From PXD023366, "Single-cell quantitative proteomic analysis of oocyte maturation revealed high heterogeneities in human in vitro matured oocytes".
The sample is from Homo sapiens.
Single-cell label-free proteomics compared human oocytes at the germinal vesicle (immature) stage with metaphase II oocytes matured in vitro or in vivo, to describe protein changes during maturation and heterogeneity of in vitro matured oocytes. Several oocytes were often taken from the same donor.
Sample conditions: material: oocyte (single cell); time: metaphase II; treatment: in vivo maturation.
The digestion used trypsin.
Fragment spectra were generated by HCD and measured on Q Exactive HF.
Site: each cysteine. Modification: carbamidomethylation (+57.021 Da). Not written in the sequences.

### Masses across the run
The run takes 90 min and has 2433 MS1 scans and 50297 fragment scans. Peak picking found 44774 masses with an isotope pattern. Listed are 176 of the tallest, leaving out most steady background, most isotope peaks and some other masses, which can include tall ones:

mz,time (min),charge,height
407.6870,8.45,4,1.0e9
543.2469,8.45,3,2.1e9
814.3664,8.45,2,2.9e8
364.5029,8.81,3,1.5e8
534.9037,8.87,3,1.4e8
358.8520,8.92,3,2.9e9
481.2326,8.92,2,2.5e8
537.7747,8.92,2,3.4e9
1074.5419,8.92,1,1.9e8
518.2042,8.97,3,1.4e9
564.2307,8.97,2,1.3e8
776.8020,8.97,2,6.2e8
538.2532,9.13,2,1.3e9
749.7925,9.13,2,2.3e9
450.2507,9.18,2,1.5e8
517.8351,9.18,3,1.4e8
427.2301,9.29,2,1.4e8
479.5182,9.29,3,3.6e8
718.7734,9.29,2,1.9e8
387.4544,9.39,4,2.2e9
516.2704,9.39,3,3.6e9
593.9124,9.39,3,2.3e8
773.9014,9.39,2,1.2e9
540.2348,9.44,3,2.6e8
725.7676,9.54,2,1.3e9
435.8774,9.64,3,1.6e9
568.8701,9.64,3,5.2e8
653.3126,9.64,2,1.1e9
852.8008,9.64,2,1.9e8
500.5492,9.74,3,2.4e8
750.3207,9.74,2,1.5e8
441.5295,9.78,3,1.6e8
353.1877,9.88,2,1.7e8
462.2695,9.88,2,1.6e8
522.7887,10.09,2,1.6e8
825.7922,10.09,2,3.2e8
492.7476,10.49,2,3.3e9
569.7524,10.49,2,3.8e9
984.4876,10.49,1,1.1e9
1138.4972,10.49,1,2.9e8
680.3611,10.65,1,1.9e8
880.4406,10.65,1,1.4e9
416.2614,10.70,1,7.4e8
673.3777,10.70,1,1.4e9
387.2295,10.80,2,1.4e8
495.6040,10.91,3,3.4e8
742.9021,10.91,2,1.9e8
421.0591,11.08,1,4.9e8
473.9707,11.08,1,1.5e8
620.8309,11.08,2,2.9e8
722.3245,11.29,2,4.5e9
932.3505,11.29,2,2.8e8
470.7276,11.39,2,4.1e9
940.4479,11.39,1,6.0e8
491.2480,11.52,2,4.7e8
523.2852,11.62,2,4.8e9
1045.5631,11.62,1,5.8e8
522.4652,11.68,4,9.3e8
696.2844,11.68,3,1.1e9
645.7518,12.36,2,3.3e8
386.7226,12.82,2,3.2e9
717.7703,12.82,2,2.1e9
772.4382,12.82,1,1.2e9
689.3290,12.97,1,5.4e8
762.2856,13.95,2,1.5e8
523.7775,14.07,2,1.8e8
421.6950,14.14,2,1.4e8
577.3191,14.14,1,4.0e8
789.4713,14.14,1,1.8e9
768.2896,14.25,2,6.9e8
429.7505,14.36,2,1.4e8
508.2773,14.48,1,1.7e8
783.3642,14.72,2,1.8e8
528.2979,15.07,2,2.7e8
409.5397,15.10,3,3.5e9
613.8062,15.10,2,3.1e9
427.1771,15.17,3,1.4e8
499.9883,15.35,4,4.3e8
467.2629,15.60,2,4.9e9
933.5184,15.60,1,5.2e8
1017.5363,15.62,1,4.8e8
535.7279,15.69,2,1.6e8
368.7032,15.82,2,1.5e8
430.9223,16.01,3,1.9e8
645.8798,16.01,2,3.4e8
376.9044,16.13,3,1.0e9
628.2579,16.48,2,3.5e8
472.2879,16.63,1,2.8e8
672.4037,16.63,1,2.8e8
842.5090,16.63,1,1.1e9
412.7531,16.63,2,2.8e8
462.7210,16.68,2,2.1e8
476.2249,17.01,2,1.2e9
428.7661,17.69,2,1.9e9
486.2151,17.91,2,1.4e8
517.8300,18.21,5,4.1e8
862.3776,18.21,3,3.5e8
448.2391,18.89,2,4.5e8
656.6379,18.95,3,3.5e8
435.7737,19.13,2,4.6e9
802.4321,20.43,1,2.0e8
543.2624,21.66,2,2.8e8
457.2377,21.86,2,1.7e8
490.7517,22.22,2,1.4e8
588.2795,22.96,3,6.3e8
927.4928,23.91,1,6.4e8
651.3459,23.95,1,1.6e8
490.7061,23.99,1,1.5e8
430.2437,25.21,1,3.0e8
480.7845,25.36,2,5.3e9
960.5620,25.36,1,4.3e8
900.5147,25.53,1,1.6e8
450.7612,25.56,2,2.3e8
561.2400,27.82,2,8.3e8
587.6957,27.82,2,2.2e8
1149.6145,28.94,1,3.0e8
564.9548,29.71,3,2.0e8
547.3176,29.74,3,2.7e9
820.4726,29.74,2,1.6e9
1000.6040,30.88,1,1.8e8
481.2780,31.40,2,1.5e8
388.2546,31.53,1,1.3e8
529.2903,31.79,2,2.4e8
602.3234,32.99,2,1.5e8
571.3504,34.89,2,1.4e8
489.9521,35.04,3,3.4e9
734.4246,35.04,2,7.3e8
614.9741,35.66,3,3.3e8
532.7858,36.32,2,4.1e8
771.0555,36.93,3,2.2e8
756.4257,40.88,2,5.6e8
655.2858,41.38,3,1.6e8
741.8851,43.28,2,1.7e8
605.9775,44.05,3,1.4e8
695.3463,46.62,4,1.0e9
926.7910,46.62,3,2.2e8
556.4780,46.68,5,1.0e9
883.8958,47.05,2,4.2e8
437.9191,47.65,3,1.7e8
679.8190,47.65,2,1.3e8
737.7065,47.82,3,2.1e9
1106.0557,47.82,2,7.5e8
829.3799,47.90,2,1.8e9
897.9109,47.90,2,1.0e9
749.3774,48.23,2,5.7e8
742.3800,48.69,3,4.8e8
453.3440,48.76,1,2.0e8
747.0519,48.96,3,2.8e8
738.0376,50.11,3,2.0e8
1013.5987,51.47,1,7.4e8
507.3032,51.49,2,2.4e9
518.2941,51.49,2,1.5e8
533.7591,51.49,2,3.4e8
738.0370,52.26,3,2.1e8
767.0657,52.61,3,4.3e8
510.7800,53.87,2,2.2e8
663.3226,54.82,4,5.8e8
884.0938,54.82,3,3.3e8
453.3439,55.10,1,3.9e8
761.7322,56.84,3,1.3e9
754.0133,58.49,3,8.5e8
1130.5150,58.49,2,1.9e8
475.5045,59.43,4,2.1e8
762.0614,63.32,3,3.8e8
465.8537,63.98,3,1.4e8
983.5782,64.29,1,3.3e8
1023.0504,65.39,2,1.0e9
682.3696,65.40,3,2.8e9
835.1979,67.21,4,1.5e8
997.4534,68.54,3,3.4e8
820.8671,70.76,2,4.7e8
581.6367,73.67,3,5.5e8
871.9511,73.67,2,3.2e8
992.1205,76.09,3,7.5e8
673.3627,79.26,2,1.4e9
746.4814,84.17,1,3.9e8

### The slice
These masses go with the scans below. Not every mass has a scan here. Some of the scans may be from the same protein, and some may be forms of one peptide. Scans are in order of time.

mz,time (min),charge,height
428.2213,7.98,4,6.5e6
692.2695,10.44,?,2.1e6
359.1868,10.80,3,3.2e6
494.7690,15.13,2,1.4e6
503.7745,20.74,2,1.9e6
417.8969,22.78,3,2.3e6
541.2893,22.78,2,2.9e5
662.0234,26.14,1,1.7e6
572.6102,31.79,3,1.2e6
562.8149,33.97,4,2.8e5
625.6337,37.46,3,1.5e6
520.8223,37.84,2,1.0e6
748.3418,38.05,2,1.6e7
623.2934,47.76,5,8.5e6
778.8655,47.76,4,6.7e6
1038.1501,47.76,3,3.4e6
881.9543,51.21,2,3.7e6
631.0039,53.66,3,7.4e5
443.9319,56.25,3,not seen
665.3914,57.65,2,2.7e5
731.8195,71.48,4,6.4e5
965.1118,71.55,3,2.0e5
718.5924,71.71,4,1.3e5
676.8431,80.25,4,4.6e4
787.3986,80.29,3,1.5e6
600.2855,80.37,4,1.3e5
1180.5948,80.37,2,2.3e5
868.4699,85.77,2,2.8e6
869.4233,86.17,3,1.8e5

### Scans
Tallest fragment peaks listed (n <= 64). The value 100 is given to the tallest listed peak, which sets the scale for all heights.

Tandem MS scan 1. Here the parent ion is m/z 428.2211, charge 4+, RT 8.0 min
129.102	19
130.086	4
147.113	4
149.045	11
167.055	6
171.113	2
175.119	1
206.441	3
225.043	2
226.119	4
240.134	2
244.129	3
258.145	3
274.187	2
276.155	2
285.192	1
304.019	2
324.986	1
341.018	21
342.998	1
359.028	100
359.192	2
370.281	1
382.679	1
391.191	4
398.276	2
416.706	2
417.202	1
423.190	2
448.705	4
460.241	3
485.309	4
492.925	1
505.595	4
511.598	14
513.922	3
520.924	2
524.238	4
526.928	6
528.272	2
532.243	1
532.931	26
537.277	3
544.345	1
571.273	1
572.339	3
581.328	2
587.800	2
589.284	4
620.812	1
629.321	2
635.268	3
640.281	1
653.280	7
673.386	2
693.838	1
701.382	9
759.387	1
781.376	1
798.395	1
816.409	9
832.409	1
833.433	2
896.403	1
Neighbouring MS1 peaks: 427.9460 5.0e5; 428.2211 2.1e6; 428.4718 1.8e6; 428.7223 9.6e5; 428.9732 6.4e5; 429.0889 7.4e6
Peaks accounted for:
| m/z | ion |
|---|---|
| 532.931 | y(14) 3+ |
| 129.102 | y(1)-H2O |
| 653.280 | y(5) |
| 147.113 | y(1) |
| 589.284 | y(5)-CH4SO |
| 524.238 | y(4) |
| 448.705 | y(7) 2+ |
| 130.086 | y(1)-NH3 |
| 391.191 | y(6) 2+ |
| 258.145 | y(2)-H2O |
| 460.241 | y(4)-CH4SO |
| 513.922 | y(13) 3+ |
| 635.268 | y(5)-H2O |
| 359.192 | y(3)-CH4SO |
| 398.276 | b(4) |
| 276.155 | y(2) |
| 416.706 | y(7)-CH4SO 2+ |
| 171.113 | b(2) |
| 423.190 | y(3) |
| 370.281 | a(4) |
| 382.679 | y(6)-NH3 2+ |
| 896.403 | y(7) |
| 781.376 | y(6) |
| 832.409 | y(7)-CH4SO |
| 285.192 | int(GGK(+42.05)) |
Proposed sequence: LGGK(+42.05)LSSEDKETM(+15.99)EK
Est. probability: 85%

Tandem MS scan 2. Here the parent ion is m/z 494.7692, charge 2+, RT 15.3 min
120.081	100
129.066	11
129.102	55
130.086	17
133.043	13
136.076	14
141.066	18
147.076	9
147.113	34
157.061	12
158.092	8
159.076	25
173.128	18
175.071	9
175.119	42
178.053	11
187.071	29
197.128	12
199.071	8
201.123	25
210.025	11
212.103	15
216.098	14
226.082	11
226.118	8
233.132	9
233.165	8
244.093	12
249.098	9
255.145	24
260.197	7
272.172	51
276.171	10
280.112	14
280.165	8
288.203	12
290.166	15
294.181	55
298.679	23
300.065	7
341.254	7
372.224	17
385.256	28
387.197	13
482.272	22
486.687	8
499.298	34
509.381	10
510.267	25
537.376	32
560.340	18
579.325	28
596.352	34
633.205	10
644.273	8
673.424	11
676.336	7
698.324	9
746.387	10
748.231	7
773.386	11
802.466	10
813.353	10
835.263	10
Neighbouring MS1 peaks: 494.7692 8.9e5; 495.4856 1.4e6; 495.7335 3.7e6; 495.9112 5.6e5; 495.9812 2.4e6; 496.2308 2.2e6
Peaks accounted for:
| m/z | ion |
|---|---|
| 129.102 | y(1)-H2O |
| 147.113 | y(1) |
| 187.071 | b(2) |
| 159.076 | a(2) |
| 560.340 | y(6) |
| 130.086 | y(1)-NH3 |
| 673.424 | y(7) |
| 802.466 | y(8) |
| 260.197 | y(2) |
Proposed sequence: GEELSAAAIK
Est. probability: 90%

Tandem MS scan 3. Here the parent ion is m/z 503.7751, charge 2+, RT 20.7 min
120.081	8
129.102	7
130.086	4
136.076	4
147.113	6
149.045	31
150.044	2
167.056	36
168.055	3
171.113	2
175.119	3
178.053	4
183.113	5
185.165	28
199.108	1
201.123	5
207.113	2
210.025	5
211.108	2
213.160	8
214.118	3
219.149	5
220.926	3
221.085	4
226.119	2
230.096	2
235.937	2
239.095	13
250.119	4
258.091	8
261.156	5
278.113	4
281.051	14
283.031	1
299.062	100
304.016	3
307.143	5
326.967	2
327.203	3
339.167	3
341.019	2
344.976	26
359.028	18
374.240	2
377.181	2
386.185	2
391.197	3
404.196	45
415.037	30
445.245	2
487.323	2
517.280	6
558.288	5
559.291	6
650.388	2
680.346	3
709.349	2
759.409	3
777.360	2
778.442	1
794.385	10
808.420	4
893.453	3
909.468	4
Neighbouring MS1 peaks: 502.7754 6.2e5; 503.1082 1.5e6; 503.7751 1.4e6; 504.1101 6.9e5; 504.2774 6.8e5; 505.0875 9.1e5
Peaks accounted for:
| m/z | ion |
|---|---|
| 404.196 | y(3) |
| 185.165 | a(2) |
| 794.385 | y(6) |
| 213.160 | b(2) |
| 129.102 | y(1)-H2O |
| 147.113 | y(1) |
| 517.280 | y(4) |
| 307.143 | y(2) |
| 136.076 | immonium Y |
| 130.086 | y(1)-NH3 |
| 893.453 | y(7) |
| 680.346 | y(5) |
| 391.197 | int(NYL) |
| 327.203 | b(3) |
| 777.360 | y(6)-NH3 |
| 386.185 | y(3)-H2O |
| 377.181 | int(VNY) |
Proposed sequence: IVNYLPCK
Est. probability: 99%

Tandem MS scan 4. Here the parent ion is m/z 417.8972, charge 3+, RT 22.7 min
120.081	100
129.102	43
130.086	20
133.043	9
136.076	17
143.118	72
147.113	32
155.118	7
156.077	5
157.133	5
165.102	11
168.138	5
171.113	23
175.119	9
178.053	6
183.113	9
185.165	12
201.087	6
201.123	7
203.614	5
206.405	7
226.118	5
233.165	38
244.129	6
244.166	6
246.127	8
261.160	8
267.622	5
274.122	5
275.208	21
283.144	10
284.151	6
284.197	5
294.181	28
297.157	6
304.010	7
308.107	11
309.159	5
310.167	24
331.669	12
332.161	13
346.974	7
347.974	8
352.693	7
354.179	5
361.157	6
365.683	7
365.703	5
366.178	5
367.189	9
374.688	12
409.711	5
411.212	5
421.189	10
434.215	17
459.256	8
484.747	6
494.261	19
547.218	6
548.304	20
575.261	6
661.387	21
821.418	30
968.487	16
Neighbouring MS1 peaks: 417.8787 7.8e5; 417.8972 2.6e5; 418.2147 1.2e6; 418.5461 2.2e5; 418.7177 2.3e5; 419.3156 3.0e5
Peaks accounted for:
| m/z | ion |
|---|---|
| 120.081 | immonium F |
| 143.118 | a(2) |
| 129.102 | y(1)-H2O |
| 233.165 | int(IF-CO) |
| 147.113 | y(1) |
| 821.418 | y(7) |
| 171.113 | b(2) |
| 661.387 | y(6) |
| 275.208 | y(2) |
| 130.086 | y(1)-NH3 |
| 548.304 | y(5) |
| 968.487 | y(8) |
| 308.107 | int(FC) |
| 421.189 | int(IFC) |
| 133.043 | immonium C(cam) |
| 183.113 | int(LS-H2O) |
| 261.160 | int(IF) |
| 246.127 | int(CL-CO) |
| 201.123 | int(LS) |
| 484.747 | y(8) 2+ |
| 244.129 | int(DK) |
| 411.212 | y(7) 2+ |
| 274.122 | int(CL) |
| 284.197 | b(3) |
Proposed sequence: AVIFCLSADKK
Est. probability: 99%

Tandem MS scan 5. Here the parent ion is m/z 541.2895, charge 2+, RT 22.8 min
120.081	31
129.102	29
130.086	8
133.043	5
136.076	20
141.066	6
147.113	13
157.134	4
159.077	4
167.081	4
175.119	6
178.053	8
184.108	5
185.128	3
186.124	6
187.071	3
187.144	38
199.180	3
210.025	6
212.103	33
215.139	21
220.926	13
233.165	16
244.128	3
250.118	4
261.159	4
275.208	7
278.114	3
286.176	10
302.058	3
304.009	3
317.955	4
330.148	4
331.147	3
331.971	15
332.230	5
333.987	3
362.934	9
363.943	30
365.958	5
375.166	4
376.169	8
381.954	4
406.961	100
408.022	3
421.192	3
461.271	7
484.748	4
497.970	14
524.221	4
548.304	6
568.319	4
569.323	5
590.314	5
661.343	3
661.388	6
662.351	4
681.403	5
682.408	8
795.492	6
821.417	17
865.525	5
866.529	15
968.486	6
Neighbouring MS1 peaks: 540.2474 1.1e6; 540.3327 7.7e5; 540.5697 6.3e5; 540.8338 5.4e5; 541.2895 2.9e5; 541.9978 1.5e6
Compared with scan 4, this peptide measures about 170.11 Da lighter. The two peak together, so the shorter may have broken off the longer in the ion source. Shared peaks include scan 4's y(1), y(2), y(5), y(6), y(7), y(8) and y(8) 2+.
Peaks accounted for:
| m/z | ion |
|---|---|
| 120.081 | immonium F |
| 129.102 | y(1)-H2O |
| 821.417 | y(7) |
| 233.165 | a(2) |
| 147.113 | y(1) |
| 130.086 | y(1)-NH3 |
| 275.208 | y(2) |
| 461.271 | y(4) |
| 968.486 | y(8) |
| 548.304 | y(5) |
| 661.388 | y(6) |
| 133.043 | immonium C(cam) |
| 261.159 | b(2) |
| 484.748 | y(8) 2+ |
| 421.192 | b(3) |
Proposed sequence: IFCLSADKK
Est. probability: 99%

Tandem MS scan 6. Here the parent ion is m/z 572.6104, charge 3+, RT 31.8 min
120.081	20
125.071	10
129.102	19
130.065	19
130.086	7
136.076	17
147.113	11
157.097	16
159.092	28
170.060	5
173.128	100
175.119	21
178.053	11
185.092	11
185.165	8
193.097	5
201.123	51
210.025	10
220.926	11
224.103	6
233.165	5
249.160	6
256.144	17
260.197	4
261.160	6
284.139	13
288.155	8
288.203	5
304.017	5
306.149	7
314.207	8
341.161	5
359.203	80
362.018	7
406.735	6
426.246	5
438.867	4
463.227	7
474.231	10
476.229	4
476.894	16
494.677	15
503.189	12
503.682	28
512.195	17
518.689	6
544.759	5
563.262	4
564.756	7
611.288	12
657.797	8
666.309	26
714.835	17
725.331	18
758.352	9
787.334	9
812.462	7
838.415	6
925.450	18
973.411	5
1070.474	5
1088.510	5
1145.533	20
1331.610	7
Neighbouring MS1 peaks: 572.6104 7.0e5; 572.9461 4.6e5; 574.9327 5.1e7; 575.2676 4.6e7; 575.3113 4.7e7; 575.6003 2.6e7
Peaks accounted for:
| m/z | ion |
|---|---|
| 173.128 | a(2) |
| 359.203 | y(3) |
| 201.123 | b(2) |
| 159.092 | immonium W |
| 666.309 | y(11) 2+ |
| 175.119 | y(1) |
| 1145.533 | y(10) |
| 925.450 | y(8) |
| 725.331 | y(6) |
| 256.144 | int(PW-CO) |
| 136.076 | immonium Y |
| 714.835 | y(12) 2+ |
| 157.097 | int(SP-CO) |
| 476.894 | y(12) 3+ |
| 284.139 | int(PW) |
| 611.288 | y(5) |
| 185.092 | int(SP) |
| 474.231 | y(4) |
| 758.352 | y(13) 2+ |
| 288.155 | b(3) |
| 657.797 | y(11)-NH3 2+ |
| 1331.610 | y(11) |
| 564.756 | y(10)-NH3 2+ |
| 463.227 | y(8) 2+ |
| 306.149 | y(5) 2+ |
| 838.415 | y(7) |
| 544.759 | y(9) 2+ |
| 341.161 | int(PWG) |
| 1088.510 | y(9) |
Proposed sequence: SLSPWGYSINHDPSR
Est. probability: 99%

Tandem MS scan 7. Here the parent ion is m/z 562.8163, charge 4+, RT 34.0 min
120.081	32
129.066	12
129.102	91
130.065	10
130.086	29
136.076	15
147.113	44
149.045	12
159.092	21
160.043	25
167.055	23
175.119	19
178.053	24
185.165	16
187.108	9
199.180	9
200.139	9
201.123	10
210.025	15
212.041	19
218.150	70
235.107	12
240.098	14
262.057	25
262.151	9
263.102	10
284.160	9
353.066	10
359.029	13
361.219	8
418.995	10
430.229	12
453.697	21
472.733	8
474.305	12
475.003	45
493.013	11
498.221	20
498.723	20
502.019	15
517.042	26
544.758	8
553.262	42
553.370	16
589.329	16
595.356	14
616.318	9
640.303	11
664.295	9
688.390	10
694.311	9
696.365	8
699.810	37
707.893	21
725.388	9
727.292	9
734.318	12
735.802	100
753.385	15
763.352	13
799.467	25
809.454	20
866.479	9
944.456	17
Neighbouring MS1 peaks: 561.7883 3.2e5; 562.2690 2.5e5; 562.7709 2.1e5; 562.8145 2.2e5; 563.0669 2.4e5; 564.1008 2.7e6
Peaks accounted for:
| m/z | ion |
|---|---|
| 799.467 | y(7) |
| 707.893 | y(13) 2+ |
| 175.119 | y(1) |
| 589.329 | y(5) |
| 474.305 | y(4) |
| 688.390 | y(20) 3+ |
| 262.151 | y(2) |
| 725.388 | b(15) 2+ |
| 361.219 | y(3) |
Proposed sequence: GQGRPGPLAPGPHQVPLDLVSR
Est. probability: 90%

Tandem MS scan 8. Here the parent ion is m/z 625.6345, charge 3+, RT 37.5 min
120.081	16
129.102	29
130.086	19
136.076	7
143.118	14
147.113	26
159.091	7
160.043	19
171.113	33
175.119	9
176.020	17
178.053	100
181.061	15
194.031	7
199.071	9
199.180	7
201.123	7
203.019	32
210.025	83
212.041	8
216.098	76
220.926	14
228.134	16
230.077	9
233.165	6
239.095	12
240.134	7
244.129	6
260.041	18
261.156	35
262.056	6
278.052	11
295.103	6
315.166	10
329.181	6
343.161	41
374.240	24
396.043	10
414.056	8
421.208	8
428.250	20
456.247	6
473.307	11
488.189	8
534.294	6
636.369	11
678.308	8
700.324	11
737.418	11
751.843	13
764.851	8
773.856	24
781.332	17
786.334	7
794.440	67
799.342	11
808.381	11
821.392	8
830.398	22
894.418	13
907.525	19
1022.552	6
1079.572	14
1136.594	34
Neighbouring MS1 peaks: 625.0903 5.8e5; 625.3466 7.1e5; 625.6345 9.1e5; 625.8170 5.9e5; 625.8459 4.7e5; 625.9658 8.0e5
Peaks accounted for:
| m/z | ion |
|---|---|
| 216.098 | b(2) |
| 129.102 | y(1)-H2O |
| 147.113 | y(1) |
| 773.856 | y(14) 2+ |
| 830.398 | y(15) 2+ |
| 130.086 | y(1)-NH3 |
| 120.081 | immonium F |
| 894.418 | y(16) 2+ |
| 700.324 | y(13) 2+ |
| 199.071 | b(2)-NH3 |
| 821.392 | y(15)-H2O 2+ |
| 764.851 | y(14)-H2O 2+ |
| 329.181 | b(3) |
Proposed sequence: SQIFSTASDNQPTVTIK plus a potassium ion in place of a proton (+37.956 Da), site not determined
Est. probability: 40%

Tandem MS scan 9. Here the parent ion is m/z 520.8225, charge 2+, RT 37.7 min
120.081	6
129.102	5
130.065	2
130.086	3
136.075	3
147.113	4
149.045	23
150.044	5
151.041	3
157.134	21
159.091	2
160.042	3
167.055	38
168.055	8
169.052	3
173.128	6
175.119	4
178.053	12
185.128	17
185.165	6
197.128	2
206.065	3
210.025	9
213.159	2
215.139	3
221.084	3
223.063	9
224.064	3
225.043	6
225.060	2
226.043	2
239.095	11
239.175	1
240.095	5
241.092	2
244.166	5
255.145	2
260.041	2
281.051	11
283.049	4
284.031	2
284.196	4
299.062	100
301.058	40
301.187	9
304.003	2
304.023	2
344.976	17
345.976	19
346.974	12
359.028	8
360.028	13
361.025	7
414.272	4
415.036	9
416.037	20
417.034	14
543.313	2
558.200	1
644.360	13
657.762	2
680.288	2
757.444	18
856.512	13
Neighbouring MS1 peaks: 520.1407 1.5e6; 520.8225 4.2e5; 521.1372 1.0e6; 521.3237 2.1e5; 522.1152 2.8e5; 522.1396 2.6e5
Peaks accounted for:
| m/z | ion |
|---|---|
| 157.134 | a(2) |
| 757.444 | y(7) |
| 185.128 | b(2) |
| 644.360 | y(6) |
| 856.512 | y(8) |
| 301.187 | y(3) |
| 129.102 | y(1)-H2O |
| 244.166 | y(2) |
| 147.113 | y(1) |
| 284.196 | b(3) |
| 414.272 | y(4) |
| 130.086 | y(1)-NH3 |
| 543.313 | y(5) |
Proposed sequence: ALVLTEIGPK
Est. probability: 99%

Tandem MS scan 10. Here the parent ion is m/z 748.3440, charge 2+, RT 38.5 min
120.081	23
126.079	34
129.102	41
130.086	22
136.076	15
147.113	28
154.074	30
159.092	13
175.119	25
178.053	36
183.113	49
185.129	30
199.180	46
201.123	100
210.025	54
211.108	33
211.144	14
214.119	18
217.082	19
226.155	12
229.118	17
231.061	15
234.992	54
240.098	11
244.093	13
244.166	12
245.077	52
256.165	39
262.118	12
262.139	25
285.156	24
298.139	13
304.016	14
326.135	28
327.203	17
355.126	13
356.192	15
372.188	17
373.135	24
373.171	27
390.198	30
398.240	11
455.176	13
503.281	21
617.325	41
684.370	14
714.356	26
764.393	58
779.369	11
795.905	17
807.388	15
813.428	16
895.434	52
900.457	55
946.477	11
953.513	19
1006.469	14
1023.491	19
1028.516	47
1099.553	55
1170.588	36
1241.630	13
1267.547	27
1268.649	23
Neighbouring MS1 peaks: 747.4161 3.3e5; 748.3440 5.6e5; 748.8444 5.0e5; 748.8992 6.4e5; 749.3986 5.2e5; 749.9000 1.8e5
Peaks accounted for:
| m/z | ion |
|---|---|
| 201.123 | a(2) |
| 764.393 | y(6) |
| 895.434 | y(7) |
| 617.325 | y(5) |
| 129.102 | y(1)-H2O |
| 211.108 | b(2)-H2O |
| 390.198 | y(3) |
| 326.135 | b(3)-H2O |
| 147.113 | y(1) |
| 373.171 | y(3)-NH3 |
| 262.139 | y(2) |
| 373.135 | int(DEQ) |
| 120.081 | immonium F |
| 130.086 | y(1)-NH3 |
| 503.281 | y(4) |
| 1023.491 | y(8) |
| 372.188 | y(3)-H2O |
| 229.118 | b(2) |
| 356.192 | int(NIQ) |
| 1006.469 | y(8)-NH3 |
| 455.176 | b(4)-H2O |
| 355.126 | int(DEQ-H2O) |
Proposed sequence: EVDEQMFNIQDK
Est. probability: 99%

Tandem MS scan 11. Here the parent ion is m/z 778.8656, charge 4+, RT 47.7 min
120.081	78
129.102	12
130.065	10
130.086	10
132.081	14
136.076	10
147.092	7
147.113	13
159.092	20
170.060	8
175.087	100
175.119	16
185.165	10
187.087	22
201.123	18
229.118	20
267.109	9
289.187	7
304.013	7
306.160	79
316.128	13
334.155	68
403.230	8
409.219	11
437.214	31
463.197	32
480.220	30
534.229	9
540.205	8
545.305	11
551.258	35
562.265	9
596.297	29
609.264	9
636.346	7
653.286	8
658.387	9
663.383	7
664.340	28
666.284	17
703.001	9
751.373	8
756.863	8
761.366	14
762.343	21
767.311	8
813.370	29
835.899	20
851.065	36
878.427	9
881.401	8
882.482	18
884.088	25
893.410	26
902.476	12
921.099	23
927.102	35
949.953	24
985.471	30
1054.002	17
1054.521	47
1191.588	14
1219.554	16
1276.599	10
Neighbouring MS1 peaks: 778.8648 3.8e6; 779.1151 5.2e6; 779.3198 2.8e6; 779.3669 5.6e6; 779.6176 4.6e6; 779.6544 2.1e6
Peaks accounted for:
| m/z | ion |
|---|---|
| 306.160 | a(2) |
| 120.081 | immonium F |
| 334.155 | b(2) |
| 1054.521 | y(9) |
| 851.065 | y(23) 3+ |
| 927.102 | y(25) 3+ |
| 463.197 | b(3) |
| 437.214 | int(HAID) |
| 985.471 | y(18) 2+ |
| 813.370 | y(22) 3+ |
| 596.297 | y(10) 2+ |
| 893.410 | y(16) 2+ |
| 884.088 | y(24) 3+ |
| 949.953 | y(17) 2+ |
| 835.899 | y(15) 2+ |
| 159.092 | immonium W |
| 229.118 | int(EV) |
| 201.123 | int(IS) |
| 882.482 | y(7) |
| 1054.002 | y(19) 2+ |
| 1219.554 | y(22) 2+ |
| 175.119 | y(1) |
| 1191.588 | y(10) |
| 316.128 | int(WE) |
| 545.305 | y(4) |
| 136.076 | immonium Y |
| 703.001 | y(19) 3+ |
| 658.387 | y(5) |
| 267.109 | int(EH) |
| 562.265 | b(4) |
| 756.863 | y(13) 2+ |
Proposed sequence: FWEVISDEHAIDSAGTYHGDSHLQLER
Est. probability: 99%

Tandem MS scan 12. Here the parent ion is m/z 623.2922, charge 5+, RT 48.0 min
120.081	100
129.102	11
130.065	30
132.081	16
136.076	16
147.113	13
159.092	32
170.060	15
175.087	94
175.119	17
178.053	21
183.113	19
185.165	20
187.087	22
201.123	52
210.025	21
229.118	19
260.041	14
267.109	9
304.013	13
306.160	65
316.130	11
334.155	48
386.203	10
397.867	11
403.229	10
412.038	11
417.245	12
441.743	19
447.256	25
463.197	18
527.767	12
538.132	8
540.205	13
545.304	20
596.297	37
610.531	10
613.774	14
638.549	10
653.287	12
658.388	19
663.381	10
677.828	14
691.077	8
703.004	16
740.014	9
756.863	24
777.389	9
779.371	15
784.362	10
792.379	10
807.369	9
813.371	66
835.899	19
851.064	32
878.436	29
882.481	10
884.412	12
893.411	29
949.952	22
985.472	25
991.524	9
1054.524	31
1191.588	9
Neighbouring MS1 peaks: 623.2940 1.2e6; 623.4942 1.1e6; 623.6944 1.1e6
The same neutral mass as scan 11, at another charge and at about the same time. The peaks in common include that scan's y(13) 2+, y(15) 2+, y(16) 2+, y(17) 2+, y(18) 2+, y(19) 3+, y(22) 3+ and y(23) 3+.
Peaks accounted for:
| m/z | ion |
|---|---|
| 120.081 | immonium F |
| 813.371 | y(22) 3+ |
| 306.160 | a(2) |
| 201.123 | int(IS) |
| 334.155 | b(2) |
| 596.297 | y(10) 2+ |
| 159.092 | immonium W |
| 851.064 | y(23) 3+ |
| 1054.524 | y(9) |
| 893.411 | y(16) 2+ |
| 985.472 | y(18) 2+ |
| 756.863 | y(13) 2+ |
| 949.952 | y(17) 2+ |
| 545.304 | y(4) |
| 658.388 | y(5) |
| 835.899 | y(15) 2+ |
| 229.118 | int(EV) |
| 441.743 | y(7) 2+ |
| 183.113 | int(IS-H2O) |
| 463.197 | b(3) |
| 175.119 | y(1) |
| 703.004 | y(19) 3+ |
| 136.076 | immonium Y |
| 677.828 | y(11) 2+ |
| 527.767 | y(9) 2+ |
| 884.412 | y(16)-H2O 2+ |
| 417.245 | y(3) |
| 316.130 | int(WE) |
| 397.867 | y(10) 3+ |
| 882.481 | y(7) |
| 784.362 | y(21) 3+ |
| 792.379 | y(14) 2+ |
| 1191.588 | y(10) |
| 267.109 | int(EH) |
Proposed sequence: FWEVISDEHAIDSAGTYHGDSHLQLER
Est. probability: 99%

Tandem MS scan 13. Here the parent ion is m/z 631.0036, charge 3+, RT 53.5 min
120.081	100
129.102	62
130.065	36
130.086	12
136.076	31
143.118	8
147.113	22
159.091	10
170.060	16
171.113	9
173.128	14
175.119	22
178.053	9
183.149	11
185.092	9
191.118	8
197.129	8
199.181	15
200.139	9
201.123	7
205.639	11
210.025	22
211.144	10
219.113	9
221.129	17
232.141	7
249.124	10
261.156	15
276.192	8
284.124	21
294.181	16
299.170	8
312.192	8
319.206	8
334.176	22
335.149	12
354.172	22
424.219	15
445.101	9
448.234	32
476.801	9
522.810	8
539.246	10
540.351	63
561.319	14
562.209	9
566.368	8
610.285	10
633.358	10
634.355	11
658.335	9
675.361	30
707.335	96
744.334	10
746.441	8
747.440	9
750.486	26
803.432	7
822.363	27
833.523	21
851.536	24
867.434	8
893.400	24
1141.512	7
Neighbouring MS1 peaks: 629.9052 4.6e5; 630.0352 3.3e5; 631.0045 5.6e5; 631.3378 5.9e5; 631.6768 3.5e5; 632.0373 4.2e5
Peaks accounted for:
| m/z | ion |
|---|---|
| 120.081 | b(2)-H2O 2+ |
| 707.335 | y(6) |
| 540.351 | b(5) |
| 129.102 | y(1)-H2O |
| 136.076 | immonium Y |
| 822.363 | y(7) |
| 750.486 | b(7) |
| 893.400 | y(8) |
| 851.536 | b(8) |
| 354.172 | y(6) 2+ |
| 147.113 | y(1) |
| 833.523 | b(8)-H2O |
| 284.124 | int(ADP) |
| 221.129 | int(TF-CO) |
| 294.181 | int(PLT-H2O) |
| 424.219 | y(3) |
| 261.156 | y(2) |
| 130.086 | y(1)-NH3 |
| 183.149 | int(LP-CO) |
| 211.144 | int(LP) |
| 539.246 | y(4) |
| 249.124 | int(TF) |
| 610.285 | y(5) |
| 171.113 | int(GL) |
| 219.113 | int(FA) |
| 299.170 | int(QGL) |
| 312.192 | int(PLT) |
| 191.118 | int(FA-CO) |
| 143.118 | int(GL-CO) |
| 319.206 | b(6) 2+ |
| 1141.512 | y(10) |
Proposed sequence: KQGLLPLTFADPADYNK
Est. probability: 99%

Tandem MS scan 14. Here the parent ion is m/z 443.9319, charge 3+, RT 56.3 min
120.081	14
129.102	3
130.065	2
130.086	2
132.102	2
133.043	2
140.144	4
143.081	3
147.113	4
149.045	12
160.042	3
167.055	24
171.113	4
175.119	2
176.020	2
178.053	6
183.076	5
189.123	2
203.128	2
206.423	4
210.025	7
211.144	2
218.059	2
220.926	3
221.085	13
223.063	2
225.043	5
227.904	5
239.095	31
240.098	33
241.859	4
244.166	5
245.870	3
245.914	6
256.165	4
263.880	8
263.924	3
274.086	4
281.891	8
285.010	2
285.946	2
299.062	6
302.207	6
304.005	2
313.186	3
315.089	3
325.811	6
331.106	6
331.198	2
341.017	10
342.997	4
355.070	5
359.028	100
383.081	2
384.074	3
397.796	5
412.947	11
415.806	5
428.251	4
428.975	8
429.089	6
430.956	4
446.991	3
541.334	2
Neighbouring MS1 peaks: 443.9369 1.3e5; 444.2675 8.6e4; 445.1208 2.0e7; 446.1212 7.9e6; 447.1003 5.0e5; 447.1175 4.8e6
Peaks accounted for:
| m/z | ion |
|---|---|
| 120.081 | immonium F |
| 244.166 | y(2) |
| 428.251 | y(4) |
| 147.113 | y(1) |
| 313.186 | y(3)-H2O |
| 129.102 | y(1)-H2O |
| 130.086 | y(1)-NH3 |
| 331.198 | y(3) |
| 541.334 | y(5) |
Proposed sequence: IINTFSILPSPK
Est. probability: 90%

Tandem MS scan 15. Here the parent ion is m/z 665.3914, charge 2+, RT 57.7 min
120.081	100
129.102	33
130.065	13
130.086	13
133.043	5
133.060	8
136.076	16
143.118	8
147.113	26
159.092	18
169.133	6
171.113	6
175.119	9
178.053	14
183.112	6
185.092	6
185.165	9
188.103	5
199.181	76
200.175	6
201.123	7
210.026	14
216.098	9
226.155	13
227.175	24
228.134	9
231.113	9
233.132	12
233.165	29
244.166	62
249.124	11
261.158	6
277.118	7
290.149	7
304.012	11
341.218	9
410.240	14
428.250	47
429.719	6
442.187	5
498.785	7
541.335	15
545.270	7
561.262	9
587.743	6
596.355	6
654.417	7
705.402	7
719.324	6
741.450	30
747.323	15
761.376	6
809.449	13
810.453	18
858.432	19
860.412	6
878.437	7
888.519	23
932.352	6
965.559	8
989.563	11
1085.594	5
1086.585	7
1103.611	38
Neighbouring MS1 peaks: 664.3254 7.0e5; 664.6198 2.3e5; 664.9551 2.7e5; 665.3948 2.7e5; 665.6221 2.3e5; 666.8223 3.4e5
The same neutral mass as scan 14, in a different charge state. The peaks in common include that scan's y(1), y(2), y(4) and y(5).
Peaks accounted for:
| m/z | ion |
|---|---|
| 120.081 | immonium F |
| 199.181 | a(2) |
| 244.166 | y(2) |
| 428.250 | y(4) |
| 1103.611 | y(10) |
| 129.102 | y(1)-H2O |
| 741.450 | y(7) |
| 147.113 | y(1) |
| 227.175 | b(2) |
| 888.519 | y(8) |
| 541.335 | y(5) |
| 410.240 | y(4)-H2O |
| 226.155 | y(2)-H2O |
| 130.086 | y(1)-NH3 |
| 249.124 | int(TF) |
| 989.563 | y(9) |
| 341.218 | b(3) |
| 216.098 | int(NT) |
| 231.113 | int(TF-H2O) |
| 228.134 | int(IN) |
| 201.123 | int(SI) |
| 1086.585 | y(10)-NH3 |
| 654.417 | y(6) |
| 185.092 | int(PS) |
| 183.112 | int(SI-H2O) |
| 1085.594 | y(10)-H2O |
| 188.103 | int(NT-CO) |
Proposed sequence: IINTFSILPSPK
Est. probability: 99%

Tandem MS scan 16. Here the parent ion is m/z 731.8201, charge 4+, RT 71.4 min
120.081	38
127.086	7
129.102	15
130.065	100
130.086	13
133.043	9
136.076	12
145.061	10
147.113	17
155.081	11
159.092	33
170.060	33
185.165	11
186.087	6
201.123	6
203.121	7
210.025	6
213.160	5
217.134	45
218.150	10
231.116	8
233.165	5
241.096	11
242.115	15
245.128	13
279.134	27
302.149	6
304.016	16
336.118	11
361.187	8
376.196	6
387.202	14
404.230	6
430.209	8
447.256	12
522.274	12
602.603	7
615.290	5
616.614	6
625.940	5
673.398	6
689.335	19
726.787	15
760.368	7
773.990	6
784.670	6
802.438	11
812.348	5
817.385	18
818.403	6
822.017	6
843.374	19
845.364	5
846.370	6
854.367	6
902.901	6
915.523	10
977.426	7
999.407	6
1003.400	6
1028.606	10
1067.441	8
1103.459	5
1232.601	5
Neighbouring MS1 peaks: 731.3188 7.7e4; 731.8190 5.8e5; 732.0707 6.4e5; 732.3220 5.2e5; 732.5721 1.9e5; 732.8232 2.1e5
Peaks accounted for:
| m/z | ion |
|---|---|
| 120.081 | immonium F |
| 159.092 | immonium W |
| 689.335 | y(6) |
| 817.385 | y(8) |
| 147.113 | y(1) |
| 242.115 | b(3) |
| 129.102 | y(1)-H2O |
| 387.202 | y(3)-NH3 |
| 130.086 | y(1)-NH3 |
| 522.274 | int(NFIF) |
| 145.061 | b(2) |
| 218.150 | y(2) |
| 133.043 | immonium C(cam) |
| 430.209 | int(PFGQ) |
| 760.368 | y(7) |
| 977.426 | y(9) |
| 201.123 | y(2)-NH3 |
| 404.230 | y(3) |
| 302.149 | int(GPF) |
| 186.087 | int(GAG) |
| 615.290 | y(5)-NH3 |
Proposed sequence: SGPFGQVFRPDNFIFGQCGAGNNWAK with an iron(III) ion in place of three protons (+52.911 Da) (unlocalised)
Est. probability: 40%

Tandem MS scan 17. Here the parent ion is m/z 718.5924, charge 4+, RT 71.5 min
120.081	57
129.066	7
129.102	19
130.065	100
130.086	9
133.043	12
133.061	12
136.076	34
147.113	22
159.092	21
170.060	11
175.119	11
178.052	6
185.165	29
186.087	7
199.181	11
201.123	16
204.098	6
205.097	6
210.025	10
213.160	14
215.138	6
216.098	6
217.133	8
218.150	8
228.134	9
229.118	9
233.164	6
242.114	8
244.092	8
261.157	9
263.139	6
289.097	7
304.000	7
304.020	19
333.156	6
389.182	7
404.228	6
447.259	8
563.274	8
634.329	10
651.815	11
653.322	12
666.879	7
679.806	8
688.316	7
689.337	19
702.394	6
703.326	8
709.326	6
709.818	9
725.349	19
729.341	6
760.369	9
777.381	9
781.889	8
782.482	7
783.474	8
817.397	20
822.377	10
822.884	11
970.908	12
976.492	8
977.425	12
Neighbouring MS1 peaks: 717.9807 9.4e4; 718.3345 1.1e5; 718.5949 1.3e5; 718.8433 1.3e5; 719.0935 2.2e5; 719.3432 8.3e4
Peaks accounted for:
| m/z | ion |
|---|---|
| 120.081 | immonium F |
| 147.113 | y(1) |
| 159.092 | immonium W |
| 817.397 | y(8) |
| 725.349 | b(13) 2+ |
| 689.337 | y(6) |
| 129.102 | y(1)-H2O |
| 201.123 | y(2)-NH3 |
| 133.043 | immonium C(cam) |
| 977.425 | y(9) |
| 651.815 | b(12) 2+ |
| 130.086 | y(1)-NH3 |
| 760.369 | y(7) |
| 703.326 | y(13)-NH3 2+ |
| 242.114 | b(3) |
| 976.492 | b(9) |
| 781.889 | b(14) 2+ |
| 218.150 | y(2) |
| 289.097 | int(CGA) |
| 389.182 | b(4) |
| 186.087 | int(GAG) |
| 333.156 | int(FGQ) |
| 404.228 | y(3) |
Proposed sequence: SGPFGQVFRPDNFIFGQCGAGNNWAK
Est. probability: 99%

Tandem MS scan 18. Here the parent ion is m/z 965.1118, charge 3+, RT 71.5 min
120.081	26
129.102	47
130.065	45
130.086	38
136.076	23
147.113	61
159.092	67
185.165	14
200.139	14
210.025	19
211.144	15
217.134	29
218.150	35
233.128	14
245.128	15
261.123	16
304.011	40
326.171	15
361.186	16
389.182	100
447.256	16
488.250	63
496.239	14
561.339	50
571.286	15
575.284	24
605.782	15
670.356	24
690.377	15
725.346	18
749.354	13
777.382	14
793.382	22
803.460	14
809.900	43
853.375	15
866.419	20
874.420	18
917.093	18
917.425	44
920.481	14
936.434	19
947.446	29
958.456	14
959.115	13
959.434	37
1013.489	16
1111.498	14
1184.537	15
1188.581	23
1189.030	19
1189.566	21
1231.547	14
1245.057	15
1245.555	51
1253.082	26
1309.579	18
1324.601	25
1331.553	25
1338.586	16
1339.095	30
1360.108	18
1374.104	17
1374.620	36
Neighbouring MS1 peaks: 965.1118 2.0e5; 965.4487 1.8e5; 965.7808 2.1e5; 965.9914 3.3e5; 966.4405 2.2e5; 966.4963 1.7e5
Peaks accounted for:
| m/z | ion |
|---|---|
| 389.182 | b(4) |
| 159.092 | immonium W |
| 147.113 | y(1) |
| 1245.555 | b(23) 2+ |
| 129.102 | y(1)-H2O |
| 917.425 | y(24) 3+ 13C |
| 130.086 | y(1)-NH3 |
| 959.434 | y(17) 2+ |
| 218.150 | y(2) |
| 1339.095 | b(24) 2+ 13C |
| 1253.082 | y(22) 2+ |
| 120.081 | immonium F |
| 1324.601 | b(12) |
| 866.419 | b(15) 2+ |
| 1309.579 | y(12) |
| 917.093 | y(24) 3+ |
| 1374.104 | b(25) 2+ |
| 361.186 | a(4) |
| 1338.586 | b(24) 2+ |
| 605.782 | b(11) 2+ |
| 200.139 | y(2)-H2O |
| 959.115 | p-H2O 3+ |
Proposed sequence: SGPFGQVFRPDNFIFGQCGAGNNWAK + a sodium ion in place of a proton (+21.982 Da) (site open)
Est. probability: 40%

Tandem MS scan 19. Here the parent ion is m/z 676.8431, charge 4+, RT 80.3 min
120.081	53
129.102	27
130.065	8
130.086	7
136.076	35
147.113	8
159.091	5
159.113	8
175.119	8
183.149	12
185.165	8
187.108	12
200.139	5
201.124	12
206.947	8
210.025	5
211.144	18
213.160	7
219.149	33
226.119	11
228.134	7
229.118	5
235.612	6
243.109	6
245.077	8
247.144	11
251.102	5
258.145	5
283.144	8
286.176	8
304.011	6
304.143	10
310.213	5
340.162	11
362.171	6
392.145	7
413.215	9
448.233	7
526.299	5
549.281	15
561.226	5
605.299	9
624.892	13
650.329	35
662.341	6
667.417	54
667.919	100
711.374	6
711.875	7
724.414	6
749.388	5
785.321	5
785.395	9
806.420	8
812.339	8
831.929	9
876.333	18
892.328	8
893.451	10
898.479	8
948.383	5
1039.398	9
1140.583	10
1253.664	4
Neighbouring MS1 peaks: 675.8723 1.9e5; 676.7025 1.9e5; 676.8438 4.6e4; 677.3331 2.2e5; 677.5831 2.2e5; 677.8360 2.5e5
Peaks accounted for:
| m/z | ion |
|---|---|
| 650.329 | y(5) |
| 136.076 | immonium Y |
| 211.144 | b(2) |
| 549.281 | y(4) |
| 183.149 | a(2) |
| 893.451 | y(8) |
| 831.929 | b(16)-H2O 2+ |
| 605.299 | b(11) 2+ |
| 806.420 | y(7) |
| 175.119 | y(1) |
| 448.233 | y(3) |
| 711.875 | b(13) 2+ 13C |
| 362.171 | int(PTY) |
| 711.374 | b(13) 2+ |
| 258.145 | int(VSA) |
Proposed sequence: LPTPTYGDLNHLVSATMSGVTTCLR
Est. probability: 90%

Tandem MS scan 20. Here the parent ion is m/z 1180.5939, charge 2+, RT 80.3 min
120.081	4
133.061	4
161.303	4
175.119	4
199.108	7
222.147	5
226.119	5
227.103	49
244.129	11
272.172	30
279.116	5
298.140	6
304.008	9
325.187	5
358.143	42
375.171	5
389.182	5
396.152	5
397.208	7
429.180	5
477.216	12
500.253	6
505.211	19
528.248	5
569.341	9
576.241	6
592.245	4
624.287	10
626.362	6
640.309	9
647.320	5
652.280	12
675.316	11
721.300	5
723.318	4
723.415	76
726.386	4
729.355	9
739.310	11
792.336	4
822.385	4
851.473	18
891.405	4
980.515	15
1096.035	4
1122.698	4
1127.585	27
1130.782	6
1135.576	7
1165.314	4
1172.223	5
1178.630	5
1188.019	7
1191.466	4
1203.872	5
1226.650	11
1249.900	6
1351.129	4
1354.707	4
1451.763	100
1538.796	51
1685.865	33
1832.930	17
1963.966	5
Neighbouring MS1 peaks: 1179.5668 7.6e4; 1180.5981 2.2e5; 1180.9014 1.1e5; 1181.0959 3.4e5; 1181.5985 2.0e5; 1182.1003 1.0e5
Peaks accounted for:
| m/z | ion |
|---|---|
| 1451.763 | y(13) |
| 723.415 | y(7) |
| 1538.796 | y(14) |
| 227.103 | int(PE) |
| 358.143 | int(PEM) |
| 1685.865 | y(15) |
| 272.172 | y(2) |
| 1127.585 | y(10) |
| 505.211 | int(PEMF) |
| 851.473 | y(8) |
| 1832.930 | y(16) |
| 980.515 | y(9) |
| 652.280 | int(PEMFF) |
| 675.316 | b(6) |
| 739.310 | int(PEMFFS) |
| 1226.650 | y(11) |
| 729.355 | int(PQVFEQ) |
| 569.341 | y(5) |
| 397.208 | b(4) |
| 199.108 | int(PE-CO) |
| 298.140 | int(APE) |
| 626.362 | y(6) |
| 500.253 | a(5) |
| 647.320 | a(6) |
| 528.248 | b(5) |
| 429.180 | int(APEM) |
| 1963.966 | y(17) |
| 279.116 | int(MF) |
| 325.187 | int(PQV) |
| 226.119 | int(PQ) |
| 822.385 | b(7) |
| 1354.707 | y(12) |
| 891.405 | b(8)-H2O |
| 175.119 | y(1) |
| 726.386 | y(13) 2+ |
| 120.081 | immonium F |
Proposed sequence: VAPEMFFSPQVFEQPGPSIPR
Est. probability: 99%

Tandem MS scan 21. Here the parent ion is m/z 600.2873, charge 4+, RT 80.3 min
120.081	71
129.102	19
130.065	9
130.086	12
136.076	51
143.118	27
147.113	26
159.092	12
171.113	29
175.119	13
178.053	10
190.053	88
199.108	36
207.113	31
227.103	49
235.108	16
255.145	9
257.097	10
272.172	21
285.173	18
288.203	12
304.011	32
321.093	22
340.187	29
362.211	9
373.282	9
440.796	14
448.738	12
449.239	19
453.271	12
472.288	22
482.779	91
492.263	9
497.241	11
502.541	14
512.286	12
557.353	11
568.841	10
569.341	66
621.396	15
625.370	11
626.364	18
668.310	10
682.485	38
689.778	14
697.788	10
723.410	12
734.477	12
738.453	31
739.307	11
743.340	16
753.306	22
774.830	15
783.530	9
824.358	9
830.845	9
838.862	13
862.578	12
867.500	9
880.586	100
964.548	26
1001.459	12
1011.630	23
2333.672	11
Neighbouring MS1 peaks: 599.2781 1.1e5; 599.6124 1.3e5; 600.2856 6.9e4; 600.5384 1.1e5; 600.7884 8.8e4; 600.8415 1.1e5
Peaks accounted for:
| m/z | ion |
|---|---|
| 120.081 | immonium F |
| 569.341 | y(5) |
| 171.113 | b(2) |
| 143.118 | a(2) |
| 472.288 | y(4) |
| 272.172 | y(2) |
| 285.173 | y(5) 2+ |
| 626.364 | y(6) |
| 175.119 | y(1) |
| 1001.459 | y(17) 2+ |
| 723.410 | y(7) |
| 739.307 | int(PEMFFS) |
| 362.211 | y(7) 2+ |
| 255.145 | y(2)-NH3 |
Proposed sequence: VAPEMFFSPQVFEQPGPSIPR with a calcium ion in place of two protons (+37.947 Da); the site is not settled
Est. probability: 40%

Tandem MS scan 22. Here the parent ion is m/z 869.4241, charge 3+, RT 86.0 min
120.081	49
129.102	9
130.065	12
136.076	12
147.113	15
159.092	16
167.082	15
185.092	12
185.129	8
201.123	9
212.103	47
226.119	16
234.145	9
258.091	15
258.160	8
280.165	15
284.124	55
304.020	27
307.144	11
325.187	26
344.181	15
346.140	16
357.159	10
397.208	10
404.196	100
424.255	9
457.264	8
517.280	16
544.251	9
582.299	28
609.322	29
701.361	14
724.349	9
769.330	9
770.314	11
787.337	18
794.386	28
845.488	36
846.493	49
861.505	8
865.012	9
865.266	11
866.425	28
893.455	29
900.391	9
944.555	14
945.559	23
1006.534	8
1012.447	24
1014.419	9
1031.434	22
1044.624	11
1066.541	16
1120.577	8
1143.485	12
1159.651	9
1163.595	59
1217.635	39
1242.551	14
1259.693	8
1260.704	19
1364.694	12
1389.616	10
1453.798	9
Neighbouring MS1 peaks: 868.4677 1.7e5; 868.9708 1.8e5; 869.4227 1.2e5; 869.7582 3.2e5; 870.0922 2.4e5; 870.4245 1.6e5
Relative to scan 3, the neutral mass is about 1599.71 Da heavier. Shared peaks include that scan's y(1), y(2), y(3), y(4), y(6) and y(7).
Peaks accounted for:
| m/z | ion |
|---|---|
| 404.196 | y(3) |
| 120.081 | immonium F |
| 212.103 | b(3)-H2O |
| 1217.635 | y(10) |
| 609.322 | y(10) 2+ |
| 893.455 | y(7) |
| 794.386 | y(6) |
| 325.187 | int(PNI) |
| 1012.447 | b(10) |
| 787.337 | b(8) |
| 226.119 | int(PQ) |
| 159.092 | immonium W |
| 517.280 | y(4) |
| 147.113 | y(1) |
| 258.091 | int(PC) |
| 701.361 | int(PNIVNY) |
| 1242.551 | b(12) |
| 136.076 | immonium Y |
| 1143.485 | b(11) |
| 1364.694 | y(11) |
| 307.144 | y(2) |
| 770.314 | b(8)-NH3 |
| 1389.616 | b(13) |
| 357.159 | int(PQM) |
| 769.330 | b(8)-H2O |
| 129.102 | y(1)-H2O |
| 424.255 | int(PNIV) |
| 544.251 | b(6) |
| 1006.534 | y(8) |
| 1120.577 | y(9) |
Proposed sequence: AGTAGWNEPQMVFPNIVNYLPCK
Est. probability: 99%

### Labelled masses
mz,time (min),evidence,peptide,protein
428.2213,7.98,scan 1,LGGK(+42.05)LSSEDKETM(+15.99)EK,HSPA5
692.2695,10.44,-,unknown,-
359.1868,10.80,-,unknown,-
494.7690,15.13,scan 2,GEELSAAAIK,LDLRAP1
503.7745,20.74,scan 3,IVNYLPCK,ACTL8
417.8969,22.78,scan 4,AVIFCLSADKK,DSTN
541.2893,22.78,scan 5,IFCLSADKK,DSTN
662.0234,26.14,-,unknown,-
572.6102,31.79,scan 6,SLSPWGYSINHDPSR,IL17B
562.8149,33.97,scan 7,GQGRPGPLAPGPHQVPLDLVSR,IL17B
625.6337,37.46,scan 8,"SQIFSTASDNQPTVTIK plus a potassium ion in place of a proton (+37.956 Da), site not determined (only a guess)","HSPA5, if the peptide is right"
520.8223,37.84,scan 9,ALVLTEIGPK,IMPA2
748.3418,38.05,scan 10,EVDEQMFNIQDK,TUBB8 (or a close relative)
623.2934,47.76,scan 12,FWEVISDEHAIDSAGTYHGDSHLQLER,TUBB8 (or a close relative)
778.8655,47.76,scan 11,FWEVISDEHAIDSAGTYHGDSHLQLER,TUBB8 (or a close relative)
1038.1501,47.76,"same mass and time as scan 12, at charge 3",FWEVISDEHAIDSAGTYHGDSHLQLER,TUBB8 (or a close relative)
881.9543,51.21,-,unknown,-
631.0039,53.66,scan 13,KQGLLPLTFADPADYNK,ACO2
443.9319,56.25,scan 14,IINTFSILPSPK,TUBB8 (or a close relative)
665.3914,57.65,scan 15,IINTFSILPSPK,TUBB8 (or a close relative)
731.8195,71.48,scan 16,SGPFGQVFRPDNFIFGQCGAGNNWAK + an iron(III) ion in place of three protons (+52.911 Da) (site open) (only a guess),"TUBB8, if the peptide is right"
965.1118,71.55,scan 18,"SGPFGQVFRPDNFIFGQCGAGNNWAK plus a sodium ion in place of a proton (+21.982 Da), site not determined (only a guess)","TUBB8, if the peptide is right"
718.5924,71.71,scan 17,SGPFGQVFRPDNFIFGQCGAGNNWAK,TUBB8
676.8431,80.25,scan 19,LPTPTYGDLNHLVSATMSGVTTCLR,TUBB8 (or a close relative)
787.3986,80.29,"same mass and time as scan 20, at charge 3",VAPEMFFSPQVFEQPGPSIPR,ACTL8
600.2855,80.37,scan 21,VAPEMFFSPQVFEQPGPSIPR with a calcium ion in place of two protons (+37.947 Da); the site is not settled (only a guess),"ACTL8, if the peptide is right"
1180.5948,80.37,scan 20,VAPEMFFSPQVFEQPGPSIPR,ACTL8
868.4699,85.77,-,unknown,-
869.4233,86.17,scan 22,AGTAGWNEPQMVFPNIVNYLPCK,ACTL8

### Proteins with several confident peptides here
- Scans 3, 20 and 22: 3 peptides of Actin-like protein 8 (ACTL8, Q9H568). These scans cover residues 17-39 and 254-274 of its 366 residues. Scan 21 may belong here too.
- Scans 4 and 5: 2 peptides of Destrin (DSTN, P60981). These scans cover residues 35-45 of its 165 residues.
- Scans 6 and 7: 2 peptides of Interleukin-17B (IL17B, Q9UHF5). These scans cover residues 31-52 and 97-111 of its 180 residues.
- Scans 10, 11, 12, 14, 15, 17 and 19: 5 peptides of Tubulin beta-8 chain (TUBB8, Q3ZCM7). These scans cover residues 20-46, 78-103, 163-174, 217-241 and 325-336 of its 444 residues. 4 of the peptides could also come from a close relative. Scans 16 and 18 may belong here too.